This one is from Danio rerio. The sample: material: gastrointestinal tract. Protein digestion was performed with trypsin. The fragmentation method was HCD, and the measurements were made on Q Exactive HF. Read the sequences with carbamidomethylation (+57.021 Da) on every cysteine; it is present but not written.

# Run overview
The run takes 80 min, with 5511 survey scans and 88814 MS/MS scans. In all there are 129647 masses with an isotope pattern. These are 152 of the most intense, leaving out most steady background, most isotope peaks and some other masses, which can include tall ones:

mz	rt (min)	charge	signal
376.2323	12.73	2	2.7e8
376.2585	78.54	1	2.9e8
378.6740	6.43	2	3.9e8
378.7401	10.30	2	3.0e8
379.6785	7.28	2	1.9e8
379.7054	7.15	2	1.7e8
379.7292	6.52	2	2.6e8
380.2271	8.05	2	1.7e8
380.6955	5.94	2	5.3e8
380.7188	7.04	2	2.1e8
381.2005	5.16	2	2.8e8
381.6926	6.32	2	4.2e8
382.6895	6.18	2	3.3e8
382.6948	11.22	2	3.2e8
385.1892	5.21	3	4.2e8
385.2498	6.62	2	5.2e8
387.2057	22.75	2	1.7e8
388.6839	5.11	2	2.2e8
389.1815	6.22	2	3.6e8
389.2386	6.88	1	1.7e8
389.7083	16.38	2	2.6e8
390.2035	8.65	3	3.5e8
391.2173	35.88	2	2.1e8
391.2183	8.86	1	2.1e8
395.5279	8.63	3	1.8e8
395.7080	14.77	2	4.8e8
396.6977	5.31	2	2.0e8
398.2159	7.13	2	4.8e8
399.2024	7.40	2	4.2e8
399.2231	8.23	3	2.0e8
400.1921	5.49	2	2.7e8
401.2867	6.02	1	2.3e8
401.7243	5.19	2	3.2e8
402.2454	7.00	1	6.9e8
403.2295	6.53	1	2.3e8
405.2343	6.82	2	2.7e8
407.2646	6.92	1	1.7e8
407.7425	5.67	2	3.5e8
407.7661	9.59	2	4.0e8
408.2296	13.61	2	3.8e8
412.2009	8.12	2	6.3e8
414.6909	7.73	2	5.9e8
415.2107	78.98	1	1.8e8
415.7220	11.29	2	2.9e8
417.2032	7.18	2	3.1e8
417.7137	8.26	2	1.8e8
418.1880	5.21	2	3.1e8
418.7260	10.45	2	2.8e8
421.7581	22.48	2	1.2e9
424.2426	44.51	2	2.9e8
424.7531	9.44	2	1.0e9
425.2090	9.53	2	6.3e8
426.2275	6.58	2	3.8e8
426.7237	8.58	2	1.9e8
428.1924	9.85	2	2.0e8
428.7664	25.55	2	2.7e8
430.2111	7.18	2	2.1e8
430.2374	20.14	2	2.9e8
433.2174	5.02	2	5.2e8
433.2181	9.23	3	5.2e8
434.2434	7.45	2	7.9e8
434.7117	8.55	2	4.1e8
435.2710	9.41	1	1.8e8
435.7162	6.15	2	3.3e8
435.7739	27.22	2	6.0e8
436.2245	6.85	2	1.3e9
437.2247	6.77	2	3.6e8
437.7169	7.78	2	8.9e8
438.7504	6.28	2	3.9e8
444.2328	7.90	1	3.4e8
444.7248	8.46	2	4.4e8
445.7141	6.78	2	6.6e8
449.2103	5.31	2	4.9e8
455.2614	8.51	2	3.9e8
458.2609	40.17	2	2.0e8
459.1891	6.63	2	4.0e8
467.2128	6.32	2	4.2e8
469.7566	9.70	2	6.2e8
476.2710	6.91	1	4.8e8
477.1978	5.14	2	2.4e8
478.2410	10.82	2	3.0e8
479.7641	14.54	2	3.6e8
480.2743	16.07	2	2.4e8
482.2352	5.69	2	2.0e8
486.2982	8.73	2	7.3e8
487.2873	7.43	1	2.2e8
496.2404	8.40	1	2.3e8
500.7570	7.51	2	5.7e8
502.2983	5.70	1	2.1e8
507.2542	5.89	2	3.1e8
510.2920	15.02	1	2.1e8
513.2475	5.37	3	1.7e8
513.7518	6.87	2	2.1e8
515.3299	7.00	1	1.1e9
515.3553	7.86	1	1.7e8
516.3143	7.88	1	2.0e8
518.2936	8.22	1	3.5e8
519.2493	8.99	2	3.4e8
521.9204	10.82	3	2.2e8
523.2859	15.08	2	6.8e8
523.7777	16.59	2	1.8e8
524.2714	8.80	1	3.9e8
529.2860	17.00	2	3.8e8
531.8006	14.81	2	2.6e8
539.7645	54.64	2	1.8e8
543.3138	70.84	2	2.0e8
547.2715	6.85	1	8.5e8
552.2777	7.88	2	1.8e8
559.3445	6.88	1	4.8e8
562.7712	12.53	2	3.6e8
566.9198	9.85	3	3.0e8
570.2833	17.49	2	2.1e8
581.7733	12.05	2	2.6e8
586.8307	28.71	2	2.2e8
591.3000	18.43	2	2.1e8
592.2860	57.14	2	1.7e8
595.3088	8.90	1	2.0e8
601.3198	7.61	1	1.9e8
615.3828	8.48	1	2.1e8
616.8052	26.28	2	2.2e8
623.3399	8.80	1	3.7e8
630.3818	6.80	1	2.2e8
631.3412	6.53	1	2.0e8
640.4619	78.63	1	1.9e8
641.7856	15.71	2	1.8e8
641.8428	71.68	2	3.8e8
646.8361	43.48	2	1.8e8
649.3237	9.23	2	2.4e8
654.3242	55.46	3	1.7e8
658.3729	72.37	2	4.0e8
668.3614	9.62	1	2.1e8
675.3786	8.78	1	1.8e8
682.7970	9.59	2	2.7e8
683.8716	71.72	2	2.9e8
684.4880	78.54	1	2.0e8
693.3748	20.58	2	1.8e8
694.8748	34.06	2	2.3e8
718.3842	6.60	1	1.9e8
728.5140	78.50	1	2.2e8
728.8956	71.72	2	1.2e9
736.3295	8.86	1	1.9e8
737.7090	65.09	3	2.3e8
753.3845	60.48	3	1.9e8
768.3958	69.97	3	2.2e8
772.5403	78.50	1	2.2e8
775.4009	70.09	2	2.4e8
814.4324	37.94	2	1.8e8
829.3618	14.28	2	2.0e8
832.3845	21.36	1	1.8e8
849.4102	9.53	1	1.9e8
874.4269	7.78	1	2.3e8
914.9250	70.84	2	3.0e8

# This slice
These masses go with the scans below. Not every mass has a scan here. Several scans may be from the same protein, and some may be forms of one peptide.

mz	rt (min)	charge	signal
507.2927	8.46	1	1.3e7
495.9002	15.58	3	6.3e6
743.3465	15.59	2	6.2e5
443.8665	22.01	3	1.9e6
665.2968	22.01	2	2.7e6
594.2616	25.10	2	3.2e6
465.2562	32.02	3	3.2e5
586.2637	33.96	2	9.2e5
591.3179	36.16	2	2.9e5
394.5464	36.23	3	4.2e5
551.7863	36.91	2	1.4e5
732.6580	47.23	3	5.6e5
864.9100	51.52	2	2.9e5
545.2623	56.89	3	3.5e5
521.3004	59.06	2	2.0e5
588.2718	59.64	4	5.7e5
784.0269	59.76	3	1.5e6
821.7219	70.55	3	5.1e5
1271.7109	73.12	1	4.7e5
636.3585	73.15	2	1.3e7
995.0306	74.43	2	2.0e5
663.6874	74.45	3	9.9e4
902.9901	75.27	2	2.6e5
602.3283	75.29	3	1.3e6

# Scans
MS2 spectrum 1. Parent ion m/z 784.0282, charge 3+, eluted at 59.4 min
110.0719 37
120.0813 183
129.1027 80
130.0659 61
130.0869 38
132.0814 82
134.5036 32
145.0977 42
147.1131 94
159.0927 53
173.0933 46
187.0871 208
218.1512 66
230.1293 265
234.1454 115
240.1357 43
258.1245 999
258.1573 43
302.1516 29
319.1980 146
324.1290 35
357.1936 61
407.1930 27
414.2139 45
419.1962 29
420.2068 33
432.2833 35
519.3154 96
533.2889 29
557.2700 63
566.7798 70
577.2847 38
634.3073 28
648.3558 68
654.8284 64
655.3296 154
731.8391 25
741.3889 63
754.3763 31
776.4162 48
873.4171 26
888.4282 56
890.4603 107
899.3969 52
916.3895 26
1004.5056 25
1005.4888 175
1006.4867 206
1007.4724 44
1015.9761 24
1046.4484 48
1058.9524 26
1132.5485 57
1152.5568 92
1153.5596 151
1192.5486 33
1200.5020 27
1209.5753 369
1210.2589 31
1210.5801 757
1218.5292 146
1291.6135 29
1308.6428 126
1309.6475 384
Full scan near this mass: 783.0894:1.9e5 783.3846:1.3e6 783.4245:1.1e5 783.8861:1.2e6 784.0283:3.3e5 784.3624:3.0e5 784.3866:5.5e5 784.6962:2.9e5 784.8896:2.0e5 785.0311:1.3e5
Candidate sequences:
* ATFSISHTEEDPFM(ox)AIHADSK [0.99]
From: Alpha-amylase (amy2al2, Q6DHR7)
Fragment ions: imm(H) = 110.0719; imm(F) = 120.0813; y1-H2O = 129.1027; y1-NH3 = 130.0869; a2 = 145.0977; y1 = 147.1131; b2 = 173.0933; y2 = 234.1454; b3-H2O = 302.1516; b4 = 407.1930; y4 = 420.2068; y5 = 557.2700; y10++ = 566.7798; b13++ = 731.8391; y7 = 741.3889; y8 = 888.4282; y18++ = 1015.9761; y10 = 1132.5485; b11 = 1218.5292
Apparently also in the isolation window: AWVGFDNQESITAK, charge 2, m/z 783.38; its peaks: y2 = 218.1512; b2 = 258.1245; y3 = 319.1980; b3 = 357.1936; b4 = 414.2139; y4 = 432.2833; y5 = 519.3154; y6 = 648.3558; y7 = 776.4162; y8 = 890.4603; y9 = 1005.4888; y10 = 1152.5568; y11 = 1209.5753; y12 = 1308.6428

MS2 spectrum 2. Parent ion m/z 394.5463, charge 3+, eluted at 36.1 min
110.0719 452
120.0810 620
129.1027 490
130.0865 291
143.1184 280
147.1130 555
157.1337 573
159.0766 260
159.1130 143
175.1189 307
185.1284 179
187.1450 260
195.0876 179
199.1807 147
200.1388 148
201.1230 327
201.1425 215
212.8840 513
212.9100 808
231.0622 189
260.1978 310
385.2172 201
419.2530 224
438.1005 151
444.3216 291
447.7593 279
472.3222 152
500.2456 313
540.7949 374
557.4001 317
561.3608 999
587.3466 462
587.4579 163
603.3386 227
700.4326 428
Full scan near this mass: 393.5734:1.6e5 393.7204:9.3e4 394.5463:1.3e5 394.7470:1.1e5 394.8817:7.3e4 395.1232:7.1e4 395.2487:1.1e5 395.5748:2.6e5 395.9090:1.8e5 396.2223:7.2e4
Candidate sequences:
* TGEGHLDALLR [0.99]
From: Aminopeptidase (npepps, A0A8M1NSE3)
Fragment ions: imm(H) = 110.0719; b2 = 159.0766; y1 = 175.1189; y7++ = 419.2530; y8++ = 447.7593; y4 = 472.3222; y10++ = 540.7949; y5 = 587.3466; y6 = 700.4326

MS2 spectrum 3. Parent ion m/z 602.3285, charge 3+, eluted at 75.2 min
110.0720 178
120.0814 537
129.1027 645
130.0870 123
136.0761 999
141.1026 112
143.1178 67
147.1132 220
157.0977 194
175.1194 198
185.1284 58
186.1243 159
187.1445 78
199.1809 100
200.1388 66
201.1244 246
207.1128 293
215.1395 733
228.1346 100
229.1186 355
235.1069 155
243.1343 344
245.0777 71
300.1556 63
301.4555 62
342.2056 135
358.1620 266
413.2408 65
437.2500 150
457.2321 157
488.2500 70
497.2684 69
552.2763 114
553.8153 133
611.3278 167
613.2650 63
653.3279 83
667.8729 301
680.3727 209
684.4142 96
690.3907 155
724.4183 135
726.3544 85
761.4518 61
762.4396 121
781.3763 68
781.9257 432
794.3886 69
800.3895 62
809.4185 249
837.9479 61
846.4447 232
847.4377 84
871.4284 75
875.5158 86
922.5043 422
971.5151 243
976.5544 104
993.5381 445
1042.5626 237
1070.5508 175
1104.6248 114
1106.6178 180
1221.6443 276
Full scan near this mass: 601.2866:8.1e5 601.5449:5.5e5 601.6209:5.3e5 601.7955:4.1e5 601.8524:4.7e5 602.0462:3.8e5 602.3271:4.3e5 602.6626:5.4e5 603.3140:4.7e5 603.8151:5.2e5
Candidate sequences:
* LEDLLDLALEKDYVR [0.99]
From: Alpha-amylase (amy2al2, Q6DHR7)
Fragment ions: imm(Y) = 136.0761; y1 = 175.1194; internal-LA = 185.1284; internal-DL-CO = 201.1244; a2 = 215.1395; internal-DL = 229.1186; b2 = 243.1343; internal-ED = 245.0777; internal-DLA = 300.1556; internal-DLL = 342.2056; b3 = 358.1620; internal-LDLA = 413.2408; y3 = 437.2500; internal-DLLD = 457.2321; y8++ = 497.2684; y4 = 552.2763; y9++ = 553.8153; y10++ = 611.3278; y11++ = 667.8729; y5 = 680.3727; y12++ = 724.4183; y13++ = 781.9257; y6 = 809.4185; y14-NH3++ = 837.9479; y14++ = 846.4447; y7 = 922.5043; y8 = 993.5381; y9 = 1106.6178; y10 = 1221.6443

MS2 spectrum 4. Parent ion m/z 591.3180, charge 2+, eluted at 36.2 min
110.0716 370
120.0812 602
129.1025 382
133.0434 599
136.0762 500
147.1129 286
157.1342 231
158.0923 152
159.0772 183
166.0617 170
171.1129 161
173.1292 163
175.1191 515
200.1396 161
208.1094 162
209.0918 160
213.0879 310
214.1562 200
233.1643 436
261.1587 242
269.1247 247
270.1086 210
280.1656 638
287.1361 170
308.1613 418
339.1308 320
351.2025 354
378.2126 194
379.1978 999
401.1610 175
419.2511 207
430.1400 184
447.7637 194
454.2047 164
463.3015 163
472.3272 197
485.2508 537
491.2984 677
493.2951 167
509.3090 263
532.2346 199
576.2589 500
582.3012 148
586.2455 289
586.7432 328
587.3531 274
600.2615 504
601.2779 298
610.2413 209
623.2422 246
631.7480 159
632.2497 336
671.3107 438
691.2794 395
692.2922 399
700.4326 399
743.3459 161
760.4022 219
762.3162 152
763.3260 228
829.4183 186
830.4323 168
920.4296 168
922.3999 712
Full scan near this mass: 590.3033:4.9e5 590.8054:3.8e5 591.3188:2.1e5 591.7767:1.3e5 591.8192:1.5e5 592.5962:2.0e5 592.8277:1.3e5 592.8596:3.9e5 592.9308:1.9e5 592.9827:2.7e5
Same neutral mass as scan 2, in a different charge state and at about the same time. Shared peaks include scan 2's b2, y1, y4, y5, y6, y7++ and y8++.
Candidate sequences:
* TGEGHLDALLR [0.99]
From: Aminopeptidase (npepps, A0A8M1NSE3)
Fragment ions: imm(H) = 110.0716; y1-NH3 = 158.0923; b2 = 159.0772; y1 = 175.1191; b3-H2O = 270.1086; y7++ = 419.2511; y8++ = 447.7637; y4 = 472.3272; y5 = 587.3531; b7-H2O = 692.2922; y6 = 700.4326

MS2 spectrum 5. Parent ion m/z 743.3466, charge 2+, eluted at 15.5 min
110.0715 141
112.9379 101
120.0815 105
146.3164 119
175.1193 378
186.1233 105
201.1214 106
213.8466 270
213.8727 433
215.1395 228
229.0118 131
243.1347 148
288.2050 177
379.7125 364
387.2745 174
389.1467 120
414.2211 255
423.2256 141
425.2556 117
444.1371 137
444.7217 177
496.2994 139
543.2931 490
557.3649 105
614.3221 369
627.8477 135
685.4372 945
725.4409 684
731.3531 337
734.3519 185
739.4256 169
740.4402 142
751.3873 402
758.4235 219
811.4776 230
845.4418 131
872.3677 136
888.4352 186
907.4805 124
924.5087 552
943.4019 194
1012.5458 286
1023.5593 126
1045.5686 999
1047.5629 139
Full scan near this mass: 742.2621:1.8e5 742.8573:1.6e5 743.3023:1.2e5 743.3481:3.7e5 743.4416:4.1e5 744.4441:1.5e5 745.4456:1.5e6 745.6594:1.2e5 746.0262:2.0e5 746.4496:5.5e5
Candidate sequences:
* SFFESHHAPAAER [0.90]
From: Aminopeptidase (npepps, A0A8M1NSE3)
Fragment ions: imm(H) = 110.0715; imm(F) = 120.0815; y1 = 175.1193; y8++ = 444.7217; y5 = 543.2931; y6 = 614.3221; parent-H2O++ = 734.3519; y7 = 751.3873; b7 = 872.3677; y8 = 888.4352; b8 = 943.4019

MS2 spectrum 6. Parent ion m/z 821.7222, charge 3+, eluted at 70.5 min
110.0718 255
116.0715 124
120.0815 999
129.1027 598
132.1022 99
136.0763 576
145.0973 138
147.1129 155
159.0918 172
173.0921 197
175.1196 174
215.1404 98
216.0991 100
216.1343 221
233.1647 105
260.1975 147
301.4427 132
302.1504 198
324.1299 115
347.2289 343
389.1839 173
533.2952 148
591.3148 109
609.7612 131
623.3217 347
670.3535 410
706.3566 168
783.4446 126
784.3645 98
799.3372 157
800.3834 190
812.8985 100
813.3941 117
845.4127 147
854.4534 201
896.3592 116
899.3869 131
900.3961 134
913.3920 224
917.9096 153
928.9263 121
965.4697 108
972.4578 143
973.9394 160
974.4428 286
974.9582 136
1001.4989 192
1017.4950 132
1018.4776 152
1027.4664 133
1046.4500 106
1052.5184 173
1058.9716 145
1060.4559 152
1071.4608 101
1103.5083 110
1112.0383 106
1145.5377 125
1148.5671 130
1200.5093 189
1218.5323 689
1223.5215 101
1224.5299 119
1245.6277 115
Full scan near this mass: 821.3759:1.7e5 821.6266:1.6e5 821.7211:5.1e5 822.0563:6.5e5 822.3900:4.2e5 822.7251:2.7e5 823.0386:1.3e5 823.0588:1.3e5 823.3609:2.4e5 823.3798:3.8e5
Against scan 1, this peptide measures about 113.08 Da heavier. Recurring here: that scan's b2 and b11. Shifted by that mass: that scan's y1 to 260.1975 (y2 here), y2 to 347.2289 (y3 here), y4 to 533.2952 (y5 here), y5 to 670.3535 (y6 here), y8 to 1001.4989 (y9 here).
Candidate sequences:
* ATFSISHTEEDPFM(ox)AIHADSKL [0.99]
From: Alpha-amylase (amy2al2, Q6DHR7)
Fragment ions: imm(H) = 110.0718; imm(F) = 120.0815; y1 = 132.1022; a2 = 145.0973; b2 = 173.0921; internal-SK = 216.1343; y2 = 260.1975; b3-H2O = 302.1504; internal-HAD = 324.1299; y3 = 347.2289; b4-H2O = 389.1839; y5 = 533.2952; b11++ = 609.7612; y11++ = 623.3217; y6 = 670.3535; y7 = 783.4446; b8 = 845.4127; y16++ = 928.9263; y17++ = 972.4578; b9 = 974.4428; y9 = 1001.4989; b19++ = 1058.9716; b10 = 1103.5083; y10 = 1148.5671; b11-H2O = 1200.5093; b11 = 1218.5323; y11 = 1245.6277

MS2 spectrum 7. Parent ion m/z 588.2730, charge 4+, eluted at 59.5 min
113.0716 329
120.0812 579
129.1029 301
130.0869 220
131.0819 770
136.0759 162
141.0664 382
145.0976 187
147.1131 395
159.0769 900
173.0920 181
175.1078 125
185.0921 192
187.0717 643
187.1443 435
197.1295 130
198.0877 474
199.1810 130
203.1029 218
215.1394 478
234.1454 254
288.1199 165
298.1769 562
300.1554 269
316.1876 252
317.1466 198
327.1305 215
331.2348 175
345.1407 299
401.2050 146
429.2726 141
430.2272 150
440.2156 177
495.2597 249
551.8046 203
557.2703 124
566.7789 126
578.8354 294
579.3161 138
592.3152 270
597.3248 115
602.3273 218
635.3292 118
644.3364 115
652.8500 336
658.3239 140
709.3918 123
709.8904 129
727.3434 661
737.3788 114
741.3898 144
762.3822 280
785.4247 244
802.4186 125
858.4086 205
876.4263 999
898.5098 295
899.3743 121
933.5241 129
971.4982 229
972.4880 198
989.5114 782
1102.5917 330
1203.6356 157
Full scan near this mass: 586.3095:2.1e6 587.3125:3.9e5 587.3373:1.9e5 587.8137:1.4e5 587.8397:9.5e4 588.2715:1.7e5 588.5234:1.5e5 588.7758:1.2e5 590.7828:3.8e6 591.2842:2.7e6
Same neutral mass as scan 1, in a different charge state and at about the same time. The peaks in common include scan 1's b2, y1, y2, y5, y7 and y10++.
Candidate sequences:
* ATFSISHTEEDPFM(ox)AIHADSK [0.90]
From: Alpha-amylase (amy2al2, Q6DHR7)
Fragment ions: imm(F) = 120.0812; y1-H2O = 129.1029; y1-NH3 = 130.0869; a2 = 145.0976; y1 = 147.1131; b2 = 173.0920; y2 = 234.1454; y5 = 557.2703; y10++ = 566.7789; y7 = 741.3898; y9-CH4SO = 971.4982

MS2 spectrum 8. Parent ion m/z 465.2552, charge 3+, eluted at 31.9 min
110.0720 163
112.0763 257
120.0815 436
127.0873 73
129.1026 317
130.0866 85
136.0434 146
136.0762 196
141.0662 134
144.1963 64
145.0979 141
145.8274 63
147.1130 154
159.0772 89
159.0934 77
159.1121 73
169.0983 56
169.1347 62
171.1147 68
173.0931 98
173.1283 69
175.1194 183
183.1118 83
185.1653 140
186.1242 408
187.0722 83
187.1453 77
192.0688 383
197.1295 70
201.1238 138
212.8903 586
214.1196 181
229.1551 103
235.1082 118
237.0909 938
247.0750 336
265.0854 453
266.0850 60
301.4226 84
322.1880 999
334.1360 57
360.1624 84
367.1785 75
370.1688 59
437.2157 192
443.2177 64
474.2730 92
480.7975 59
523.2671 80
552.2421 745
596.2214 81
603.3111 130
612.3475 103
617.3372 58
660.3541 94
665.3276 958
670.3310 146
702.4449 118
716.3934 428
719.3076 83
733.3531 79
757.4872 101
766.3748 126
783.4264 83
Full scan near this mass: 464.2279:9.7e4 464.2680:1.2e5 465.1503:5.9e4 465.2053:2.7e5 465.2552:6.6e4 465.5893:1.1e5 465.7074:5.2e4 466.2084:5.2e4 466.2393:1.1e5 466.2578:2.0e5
Candidate sequences: not identified

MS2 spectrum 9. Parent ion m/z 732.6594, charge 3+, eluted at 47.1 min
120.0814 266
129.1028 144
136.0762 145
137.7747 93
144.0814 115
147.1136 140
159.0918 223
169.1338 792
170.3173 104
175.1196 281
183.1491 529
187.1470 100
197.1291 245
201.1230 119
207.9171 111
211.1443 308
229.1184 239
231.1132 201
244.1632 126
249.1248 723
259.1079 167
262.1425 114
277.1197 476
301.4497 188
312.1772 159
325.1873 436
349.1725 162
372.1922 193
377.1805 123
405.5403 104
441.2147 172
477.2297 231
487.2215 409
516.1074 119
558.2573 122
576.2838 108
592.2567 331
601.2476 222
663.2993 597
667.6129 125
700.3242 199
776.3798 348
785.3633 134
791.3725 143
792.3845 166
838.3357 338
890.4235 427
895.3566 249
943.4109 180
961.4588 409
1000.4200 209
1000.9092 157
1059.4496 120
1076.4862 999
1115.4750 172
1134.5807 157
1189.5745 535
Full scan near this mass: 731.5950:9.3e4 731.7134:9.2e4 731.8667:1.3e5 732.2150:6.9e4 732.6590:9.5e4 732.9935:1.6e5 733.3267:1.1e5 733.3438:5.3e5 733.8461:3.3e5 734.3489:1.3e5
Candidate sequences:
* PVPINPDSTCGDGWVCEHR [0.99]
From: Alpha-amylase (amy2al2, Q6DHR7)
Fragment ions: imm(W) = 159.0918; a2 = 169.1338; y1 = 175.1196; b2 = 197.1291; y2 = 312.1772; internal-PIN = 325.1873; y3 = 441.2147; y4 = 601.2476; y5 = 700.3242; y14++ = 838.3357; y15++ = 895.3566; y7 = 943.4109; y17++ = 1000.4200; y9 = 1115.4750

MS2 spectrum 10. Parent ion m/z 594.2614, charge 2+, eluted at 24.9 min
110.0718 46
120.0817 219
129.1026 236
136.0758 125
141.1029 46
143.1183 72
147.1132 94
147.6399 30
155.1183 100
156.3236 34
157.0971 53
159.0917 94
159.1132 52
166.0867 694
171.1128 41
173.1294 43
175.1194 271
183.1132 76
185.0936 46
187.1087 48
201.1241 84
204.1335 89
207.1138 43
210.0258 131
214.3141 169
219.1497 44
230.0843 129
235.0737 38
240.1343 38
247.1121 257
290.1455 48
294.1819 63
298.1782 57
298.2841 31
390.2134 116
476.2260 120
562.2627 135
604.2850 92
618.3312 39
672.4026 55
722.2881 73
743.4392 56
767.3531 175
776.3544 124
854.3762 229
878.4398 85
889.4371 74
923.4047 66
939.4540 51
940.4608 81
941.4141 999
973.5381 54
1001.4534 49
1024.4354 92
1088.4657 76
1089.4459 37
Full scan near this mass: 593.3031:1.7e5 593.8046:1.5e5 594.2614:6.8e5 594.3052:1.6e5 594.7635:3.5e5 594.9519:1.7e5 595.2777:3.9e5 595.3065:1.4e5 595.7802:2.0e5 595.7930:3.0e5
Candidate sequences:
* VM(ox)SSYQWDR [0.99]
From: Alpha-amylase (amy2al2, Q6DHR7)
Fragment ions: imm(Y) = 136.0758; imm(W) = 159.0917; y1 = 175.1194; b2-CH4SO = 183.1132; b2 = 247.1121; y2 = 290.1455; y3 = 476.2260; parent-CH4SO++ = 562.2627; y4 = 604.2850; y5 = 767.3531; y6 = 854.3762; y7-H2O = 923.4047; y7 = 941.4141

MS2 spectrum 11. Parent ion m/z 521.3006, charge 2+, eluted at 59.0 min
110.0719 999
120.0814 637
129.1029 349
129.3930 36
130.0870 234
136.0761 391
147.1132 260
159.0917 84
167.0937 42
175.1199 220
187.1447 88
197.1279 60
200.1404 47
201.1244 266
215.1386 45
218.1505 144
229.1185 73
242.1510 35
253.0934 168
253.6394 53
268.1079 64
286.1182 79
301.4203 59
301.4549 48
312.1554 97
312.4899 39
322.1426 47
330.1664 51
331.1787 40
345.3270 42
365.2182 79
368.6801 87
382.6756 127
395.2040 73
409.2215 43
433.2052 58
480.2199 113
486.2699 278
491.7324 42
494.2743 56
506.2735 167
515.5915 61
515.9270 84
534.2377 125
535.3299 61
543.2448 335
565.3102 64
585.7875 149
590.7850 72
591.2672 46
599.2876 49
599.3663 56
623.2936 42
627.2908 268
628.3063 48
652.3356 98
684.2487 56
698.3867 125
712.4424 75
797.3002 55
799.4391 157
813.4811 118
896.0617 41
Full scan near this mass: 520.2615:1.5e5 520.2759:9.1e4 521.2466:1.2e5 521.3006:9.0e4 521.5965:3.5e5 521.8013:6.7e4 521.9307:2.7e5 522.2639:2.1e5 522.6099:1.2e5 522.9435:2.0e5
Candidate sequences:
* DLTLLPVDR [0.45]
From: Aminopeptidase (npepps, A0A8M1NSE3), if the peptide is right
Fragment ions: y1 = 175.1199; a2 = 201.1244; b2 = 229.1185; b3-H2O = 312.1554; b3 = 330.1664; y4 = 486.2699; y6 = 712.4424; y7 = 813.4811
Apparently also in the isolation window: HDLNFHTYGLFAK, charge 3, m/z 521.60; its peaks: y1 = 147.1132; y2 = 218.1505; b2 = 253.0934; y3 = 365.2182; b4 = 480.2199; b5 = 627.2908; y6 = 698.3867; y7 = 799.4391

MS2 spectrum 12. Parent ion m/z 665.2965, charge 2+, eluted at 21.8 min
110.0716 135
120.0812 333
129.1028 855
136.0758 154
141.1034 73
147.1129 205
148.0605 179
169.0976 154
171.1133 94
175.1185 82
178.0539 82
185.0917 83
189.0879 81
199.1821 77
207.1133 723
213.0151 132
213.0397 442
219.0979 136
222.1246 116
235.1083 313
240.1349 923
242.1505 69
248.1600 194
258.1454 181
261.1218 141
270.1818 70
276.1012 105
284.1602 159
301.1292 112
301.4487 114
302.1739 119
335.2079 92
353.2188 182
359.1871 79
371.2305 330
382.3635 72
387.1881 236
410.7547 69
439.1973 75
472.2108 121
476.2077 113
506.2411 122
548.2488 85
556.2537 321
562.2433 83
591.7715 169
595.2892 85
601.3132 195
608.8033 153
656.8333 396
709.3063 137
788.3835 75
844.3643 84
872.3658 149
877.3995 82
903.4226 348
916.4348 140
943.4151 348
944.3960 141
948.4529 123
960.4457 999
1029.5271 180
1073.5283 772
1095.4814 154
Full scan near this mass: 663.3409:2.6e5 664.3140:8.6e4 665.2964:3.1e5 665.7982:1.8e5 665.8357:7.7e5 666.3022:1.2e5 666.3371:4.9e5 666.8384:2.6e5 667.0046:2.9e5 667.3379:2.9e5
Against scan 5, the neutral mass is about 156.10 Da lighter. Recurring here: that scan's b7 and b8. Moved by the same mass: scan 5's y5 to 387.1881 (y4 here), y7 to 595.2892 (y6 here).
Candidate sequences:
* SFFESHHAPAAE [0.98]
From: Aminopeptidase (npepps, A0A8M1NSE3)
Fragment ions: imm(H) = 110.0716; imm(F) = 120.0812; y1 = 148.0605; a2 = 207.1133; y2 = 219.0979; b2 = 235.1083; internal-APA = 240.1349; y4 = 387.1881; b8++ = 472.2108; y10++ = 548.2488; b10++ = 556.2537; b11++ = 591.7715; y6 = 595.2892; b7 = 872.3658; b8 = 943.4151; y10 = 1095.4814

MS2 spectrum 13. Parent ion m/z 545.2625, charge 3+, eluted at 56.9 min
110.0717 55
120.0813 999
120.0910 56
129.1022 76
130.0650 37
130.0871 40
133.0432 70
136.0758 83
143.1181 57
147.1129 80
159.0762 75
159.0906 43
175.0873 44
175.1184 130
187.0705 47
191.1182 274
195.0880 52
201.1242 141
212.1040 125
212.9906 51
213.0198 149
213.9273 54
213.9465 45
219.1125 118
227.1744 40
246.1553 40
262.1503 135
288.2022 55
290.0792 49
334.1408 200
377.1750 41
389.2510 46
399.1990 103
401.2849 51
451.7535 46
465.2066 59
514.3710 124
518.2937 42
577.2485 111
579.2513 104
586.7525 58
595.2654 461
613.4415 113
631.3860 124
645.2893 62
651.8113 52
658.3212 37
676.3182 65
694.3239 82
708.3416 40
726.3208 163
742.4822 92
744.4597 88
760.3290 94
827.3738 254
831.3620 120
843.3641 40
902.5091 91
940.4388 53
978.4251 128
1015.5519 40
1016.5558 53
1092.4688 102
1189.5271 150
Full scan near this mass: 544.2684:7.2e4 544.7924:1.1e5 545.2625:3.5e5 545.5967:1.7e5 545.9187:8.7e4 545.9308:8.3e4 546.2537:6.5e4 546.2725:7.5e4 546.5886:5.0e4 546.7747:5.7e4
Candidate sequences:
* GHGAGGASVLTFW(ox)DSR [0.90]
From: Alpha-amylase (amy2al2, Q6DHR7)
Fragment ions: imm(H) = 110.0717; imm(F) = 120.0813; internal-AS = 159.0762; imm(W) = 159.0906; y1 = 175.1184; b2 = 195.0880; y2 = 262.1503; y3 = 377.1750; b8-H2O = 577.2485; y4 = 579.2513; b8 = 595.2654; b9-H2O = 676.3182; b9 = 694.3239; y5 = 726.3208; y6 = 827.3738; y7 = 940.4388

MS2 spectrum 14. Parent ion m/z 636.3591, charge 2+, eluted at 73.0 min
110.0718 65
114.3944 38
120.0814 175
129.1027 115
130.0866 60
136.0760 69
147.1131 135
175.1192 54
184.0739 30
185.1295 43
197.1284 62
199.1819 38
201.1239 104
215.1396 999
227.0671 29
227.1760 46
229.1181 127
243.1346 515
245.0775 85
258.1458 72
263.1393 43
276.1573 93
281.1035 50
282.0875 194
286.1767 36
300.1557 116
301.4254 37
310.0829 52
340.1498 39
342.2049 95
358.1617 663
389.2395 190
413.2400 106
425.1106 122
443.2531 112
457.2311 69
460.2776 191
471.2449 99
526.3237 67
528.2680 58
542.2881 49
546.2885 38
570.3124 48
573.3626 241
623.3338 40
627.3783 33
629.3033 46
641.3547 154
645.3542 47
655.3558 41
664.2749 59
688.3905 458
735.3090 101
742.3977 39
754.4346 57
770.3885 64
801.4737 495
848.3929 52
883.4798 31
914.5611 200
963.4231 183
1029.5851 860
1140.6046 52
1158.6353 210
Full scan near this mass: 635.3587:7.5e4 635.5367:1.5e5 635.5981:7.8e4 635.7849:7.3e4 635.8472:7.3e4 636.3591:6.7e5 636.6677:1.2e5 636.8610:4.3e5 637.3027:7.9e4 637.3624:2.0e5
Against scan 3, this peptide measures about 533.26 Da lighter. Shared peaks include that scan's b2 and b3. Moved by the same mass: scan 3's y5 to 147.1131 (y1 here), y6 to 276.1573 (y2 here), y7 to 389.2395 (y3 here), y8 to 460.2776 (y4 here), y9 to 573.3626 (y5 here).
Candidate sequences:
* LEDLLDLALEK [0.99]
From: Alpha-amylase (amy2al2, Q6DHR7)
Fragment ions: y1-H2O = 129.1027; y1-NH3 = 130.0866; y1 = 147.1131; internal-LA = 185.1295; internal-LL-CO = 199.1819; internal-DL-CO = 201.1239; a2 = 215.1396; internal-ED-H2O = 227.0671; internal-LL = 227.1760; internal-DL = 229.1181; b2 = 243.1346; internal-ED = 245.0775; y2-H2O = 258.1458; y2 = 276.1573; internal-DLA = 300.1557; b3-H2O = 340.1498; internal-DLL = 342.2049; b3 = 358.1617; y3 = 389.2395; internal-LDLA = 413.2400; y4-NH3 = 443.2531; internal-DLLD = 457.2311; y4 = 460.2776; b4 = 471.2449; y5 = 573.3626; y6 = 688.3905; y7 = 801.4737; b8 = 883.4798; y8 = 914.5611; y9 = 1029.5851; y10 = 1158.6353

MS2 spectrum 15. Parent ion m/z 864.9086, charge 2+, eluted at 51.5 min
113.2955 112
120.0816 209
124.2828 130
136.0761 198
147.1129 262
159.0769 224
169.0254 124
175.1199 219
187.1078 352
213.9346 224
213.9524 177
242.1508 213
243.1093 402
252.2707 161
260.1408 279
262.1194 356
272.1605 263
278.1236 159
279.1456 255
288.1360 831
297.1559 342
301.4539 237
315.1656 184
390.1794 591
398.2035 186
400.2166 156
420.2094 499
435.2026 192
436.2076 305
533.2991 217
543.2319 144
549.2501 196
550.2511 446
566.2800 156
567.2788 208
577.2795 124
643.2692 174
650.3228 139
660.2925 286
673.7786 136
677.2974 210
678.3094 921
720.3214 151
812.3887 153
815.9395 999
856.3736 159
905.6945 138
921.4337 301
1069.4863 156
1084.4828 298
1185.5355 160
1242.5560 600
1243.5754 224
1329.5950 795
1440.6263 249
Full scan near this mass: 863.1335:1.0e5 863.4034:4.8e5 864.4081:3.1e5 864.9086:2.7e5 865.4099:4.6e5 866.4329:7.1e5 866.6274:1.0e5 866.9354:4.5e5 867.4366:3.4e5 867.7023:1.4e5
Candidate sequences:
* TGLQSGTYCDIISGEK [0.99]
From: Alpha-amylase (amy2al2, Q6DHR7)
Fragment ions: imm(Y) = 136.0761; y1 = 147.1129; b2 = 159.0769; b3 = 272.1605; y3-H2O = 315.1656; b4 = 400.2166; y4 = 420.2094; y5 = 533.2991; y13-H2O++ = 720.3214; y8 = 921.4337; y9 = 1084.4828; y10 = 1185.5355; y11 = 1242.5560; y12 = 1329.5950; y13-NH3 = 1440.6263

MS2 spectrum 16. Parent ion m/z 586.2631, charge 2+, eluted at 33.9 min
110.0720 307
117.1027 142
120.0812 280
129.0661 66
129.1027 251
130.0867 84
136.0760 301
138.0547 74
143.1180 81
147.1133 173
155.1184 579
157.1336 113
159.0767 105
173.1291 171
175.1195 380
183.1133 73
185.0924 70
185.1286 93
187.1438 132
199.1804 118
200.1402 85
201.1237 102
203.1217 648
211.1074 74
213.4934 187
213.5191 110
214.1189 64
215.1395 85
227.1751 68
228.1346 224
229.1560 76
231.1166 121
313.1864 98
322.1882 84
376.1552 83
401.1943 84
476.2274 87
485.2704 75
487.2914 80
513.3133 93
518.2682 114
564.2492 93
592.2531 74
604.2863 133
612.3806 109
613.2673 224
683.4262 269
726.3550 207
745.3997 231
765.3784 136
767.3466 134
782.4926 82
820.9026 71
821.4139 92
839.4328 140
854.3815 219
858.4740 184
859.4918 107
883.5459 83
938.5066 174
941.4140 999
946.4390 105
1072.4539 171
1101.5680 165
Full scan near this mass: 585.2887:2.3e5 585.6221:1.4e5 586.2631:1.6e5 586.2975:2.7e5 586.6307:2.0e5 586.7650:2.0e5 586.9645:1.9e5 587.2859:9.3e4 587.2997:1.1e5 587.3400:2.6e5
Relative to scan 10, the neutral mass is about 16.00 Da lighter. The peaks in common include that scan's y1, y3, y4, y5, y6 and y7. Moved by the same mass: that scan's b2 to 231.1166.
Candidate sequences:
* VMSSYQWDR [0.99]
From: Alpha-amylase (amy2al2, Q6DHR7)
Fragment ions: imm(Y) = 136.0760; y1 = 175.1195; a2 = 203.1217; b2 = 231.1166; y3 = 476.2274; y4 = 604.2863; y5 = 767.3466; y6 = 854.3815; y7 = 941.4140; y8 = 1072.4539
Apparently also in the isolation window: VQAGYHYVILGEHDR, charge 3, m/z 586.30; its peaks: b2 = 228.1346; y5 = 613.2673; y6 = 726.3550; y8 = 938.5066; y9 = 1101.5680

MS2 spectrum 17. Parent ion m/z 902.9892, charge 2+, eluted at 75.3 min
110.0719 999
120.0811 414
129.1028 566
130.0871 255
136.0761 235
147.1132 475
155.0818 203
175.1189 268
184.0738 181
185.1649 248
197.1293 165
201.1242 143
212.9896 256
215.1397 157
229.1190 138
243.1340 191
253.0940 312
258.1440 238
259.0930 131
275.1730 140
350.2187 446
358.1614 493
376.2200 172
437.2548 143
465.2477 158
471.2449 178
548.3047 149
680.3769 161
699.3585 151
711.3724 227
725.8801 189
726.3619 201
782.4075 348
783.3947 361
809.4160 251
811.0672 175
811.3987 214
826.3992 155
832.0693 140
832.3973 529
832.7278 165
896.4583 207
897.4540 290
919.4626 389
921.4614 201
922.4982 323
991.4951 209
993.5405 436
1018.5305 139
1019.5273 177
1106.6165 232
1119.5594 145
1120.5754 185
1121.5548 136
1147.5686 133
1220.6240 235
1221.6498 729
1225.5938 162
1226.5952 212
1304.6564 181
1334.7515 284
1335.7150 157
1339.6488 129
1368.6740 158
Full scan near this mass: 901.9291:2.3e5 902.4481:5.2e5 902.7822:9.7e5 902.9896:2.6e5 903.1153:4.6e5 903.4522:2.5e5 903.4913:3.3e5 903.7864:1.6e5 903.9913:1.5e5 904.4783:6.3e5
Same neutral mass as scan 3, in a different charge state and at about the same time. The peaks in common include scan 3's y1, y3, y5, y6, y7, y8, y9 and y10.
Candidate sequences:
* LEDLLDLALEKDYVR [0.99]
From: Alpha-amylase (amy2al2, Q6DHR7)
Fragment ions: imm(Y) = 136.0761; y1 = 175.1189; a2 = 215.1397; b2 = 243.1340; b3 = 358.1614; y3 = 437.2548; b4 = 471.2449; y5 = 680.3769; b6 = 699.3585; y6 = 809.4160; y7 = 922.4982; y8 = 993.5405; y9 = 1106.6165; y10 = 1221.6498

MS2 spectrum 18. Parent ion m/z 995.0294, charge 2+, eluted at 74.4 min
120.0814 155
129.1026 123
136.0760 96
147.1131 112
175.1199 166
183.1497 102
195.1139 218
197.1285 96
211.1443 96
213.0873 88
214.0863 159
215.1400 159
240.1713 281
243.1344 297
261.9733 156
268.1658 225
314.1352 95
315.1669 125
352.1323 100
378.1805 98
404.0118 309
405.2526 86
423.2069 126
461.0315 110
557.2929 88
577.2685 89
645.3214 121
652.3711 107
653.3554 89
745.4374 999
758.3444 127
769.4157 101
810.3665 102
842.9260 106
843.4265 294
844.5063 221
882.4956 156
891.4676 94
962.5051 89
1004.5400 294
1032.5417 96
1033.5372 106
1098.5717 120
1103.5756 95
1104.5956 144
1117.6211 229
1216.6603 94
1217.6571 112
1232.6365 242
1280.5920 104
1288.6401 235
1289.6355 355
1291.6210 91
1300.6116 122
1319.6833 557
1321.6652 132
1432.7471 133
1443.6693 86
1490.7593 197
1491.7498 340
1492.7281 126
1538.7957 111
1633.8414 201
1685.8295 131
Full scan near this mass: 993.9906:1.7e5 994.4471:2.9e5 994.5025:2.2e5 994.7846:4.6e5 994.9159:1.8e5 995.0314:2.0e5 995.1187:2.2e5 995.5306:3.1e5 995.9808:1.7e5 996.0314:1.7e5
Candidate sequences:
* ELISNLSDLCVPFGGLVR [0.99]
From: Uncharacterized protein isoform X1 (zgc:152816, A0AC58JKZ5)
Fragment ions: imm(F) = 120.0814; y1 = 175.1199; a2 = 215.1400; b2 = 243.1344; internal-ISN = 315.1669; b5 = 557.2929; b6-H2O = 652.3711; b6-NH3 = 653.3554; y7 = 745.4374; y8 = 844.5063; y9 = 1004.5400; y10 = 1117.6211; y11 = 1232.6365; y12 = 1319.6833; y15 = 1633.8414

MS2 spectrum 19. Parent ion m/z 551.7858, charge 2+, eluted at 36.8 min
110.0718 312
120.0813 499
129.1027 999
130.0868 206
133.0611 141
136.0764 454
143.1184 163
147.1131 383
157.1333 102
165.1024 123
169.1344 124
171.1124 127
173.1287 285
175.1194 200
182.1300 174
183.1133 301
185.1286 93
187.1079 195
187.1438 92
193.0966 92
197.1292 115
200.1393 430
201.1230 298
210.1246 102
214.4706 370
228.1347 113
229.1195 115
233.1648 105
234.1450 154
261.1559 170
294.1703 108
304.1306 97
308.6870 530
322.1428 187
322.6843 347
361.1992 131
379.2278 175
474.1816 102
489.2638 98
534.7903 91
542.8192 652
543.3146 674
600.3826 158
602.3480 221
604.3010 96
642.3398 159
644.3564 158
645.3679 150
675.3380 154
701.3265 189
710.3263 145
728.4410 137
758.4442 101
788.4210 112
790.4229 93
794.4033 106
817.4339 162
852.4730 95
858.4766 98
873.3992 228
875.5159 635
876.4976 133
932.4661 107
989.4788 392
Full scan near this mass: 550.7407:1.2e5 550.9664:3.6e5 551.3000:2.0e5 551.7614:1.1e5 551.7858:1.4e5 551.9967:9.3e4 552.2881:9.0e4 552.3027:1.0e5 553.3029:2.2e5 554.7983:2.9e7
Candidate sequences:
* IGDSQIQWR [0.90]
From: Uncharacterized protein isoform X1 (zgc:152816, A0AC58JKZ5)
Fragment ions: a2 = 143.1184; b2 = 171.1124; y1 = 175.1194; y2 = 361.1992; y3 = 489.2638; y4 = 602.3480; y6 = 817.4339; y7 = 932.4661; y8 = 989.4788

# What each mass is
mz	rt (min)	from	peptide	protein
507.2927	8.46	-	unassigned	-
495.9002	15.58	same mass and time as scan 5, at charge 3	SFFESHHAPAAER	npepps
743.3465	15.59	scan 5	SFFESHHAPAAER	npepps
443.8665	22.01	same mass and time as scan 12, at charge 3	SFFESHHAPAAE	npepps
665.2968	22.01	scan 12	SFFESHHAPAAE	npepps
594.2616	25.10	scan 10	VM(ox)SSYQWDR	amy2al2
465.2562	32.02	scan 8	unassigned	-
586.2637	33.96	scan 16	VMSSYQWDR	amy2al2
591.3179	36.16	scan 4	TGEGHLDALLR	npepps
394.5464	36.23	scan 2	TGEGHLDALLR	npepps
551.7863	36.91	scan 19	IGDSQIQWR	Uncharacterized protein isoform X1 (A0AC58JKZ5)
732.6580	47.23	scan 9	PVPINPDSTCGDGWVCEHR	amy2al2
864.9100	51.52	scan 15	TGLQSGTYCDIISGEK	amy2al2
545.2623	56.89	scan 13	GHGAGGASVLTFW(ox)DSR	amy2al2
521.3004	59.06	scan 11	DLTLLPVDR (only a guess)	npepps, if the peptide is right
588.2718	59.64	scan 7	ATFSISHTEEDPFM(ox)AIHADSK	amy2al2
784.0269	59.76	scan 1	ATFSISHTEEDPFM(ox)AIHADSK	amy2al2
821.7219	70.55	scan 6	ATFSISHTEEDPFM(ox)AIHADSKL	amy2al2
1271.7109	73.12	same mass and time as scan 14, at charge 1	LEDLLDLALEK	amy2al2
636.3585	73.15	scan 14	LEDLLDLALEK	amy2al2
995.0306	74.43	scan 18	ELISNLSDLCVPFGGLVR	Uncharacterized protein isoform X1 (A0AC58JKZ5)
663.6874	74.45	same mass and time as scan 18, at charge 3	ELISNLSDLCVPFGGLVR	Uncharacterized protein isoform X1 (A0AC58JKZ5)
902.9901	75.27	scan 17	LEDLLDLALEKDYVR	amy2al2
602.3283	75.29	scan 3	LEDLLDLALEKDYVR	amy2al2

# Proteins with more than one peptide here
- Scans 1, 3, 6, 7, 9, 10, 13, 14, 15, 16 and 17: 8 peptides of Alpha-amylase (amy2al2, Q6DHR7). These scans cover residues 177-191, 319-334, 353-361, 385-403, 458-473 and 491-512 of its 512 residues.
- Scans 2, 4, 5 and 12: 3 peptides of Aminopeptidase (npepps, A0A8M1NSE3). These scans cover residues 651-661 and 825-837 of its 872 residues. Scan 11 may belong here too.
- Scans 18 and 19: 2 peptides of Uncharacterized protein isoform X1 (zgc:152816, A0AC58JKZ5). These scans cover residues 605-622 and 760-768 of its 920 residues.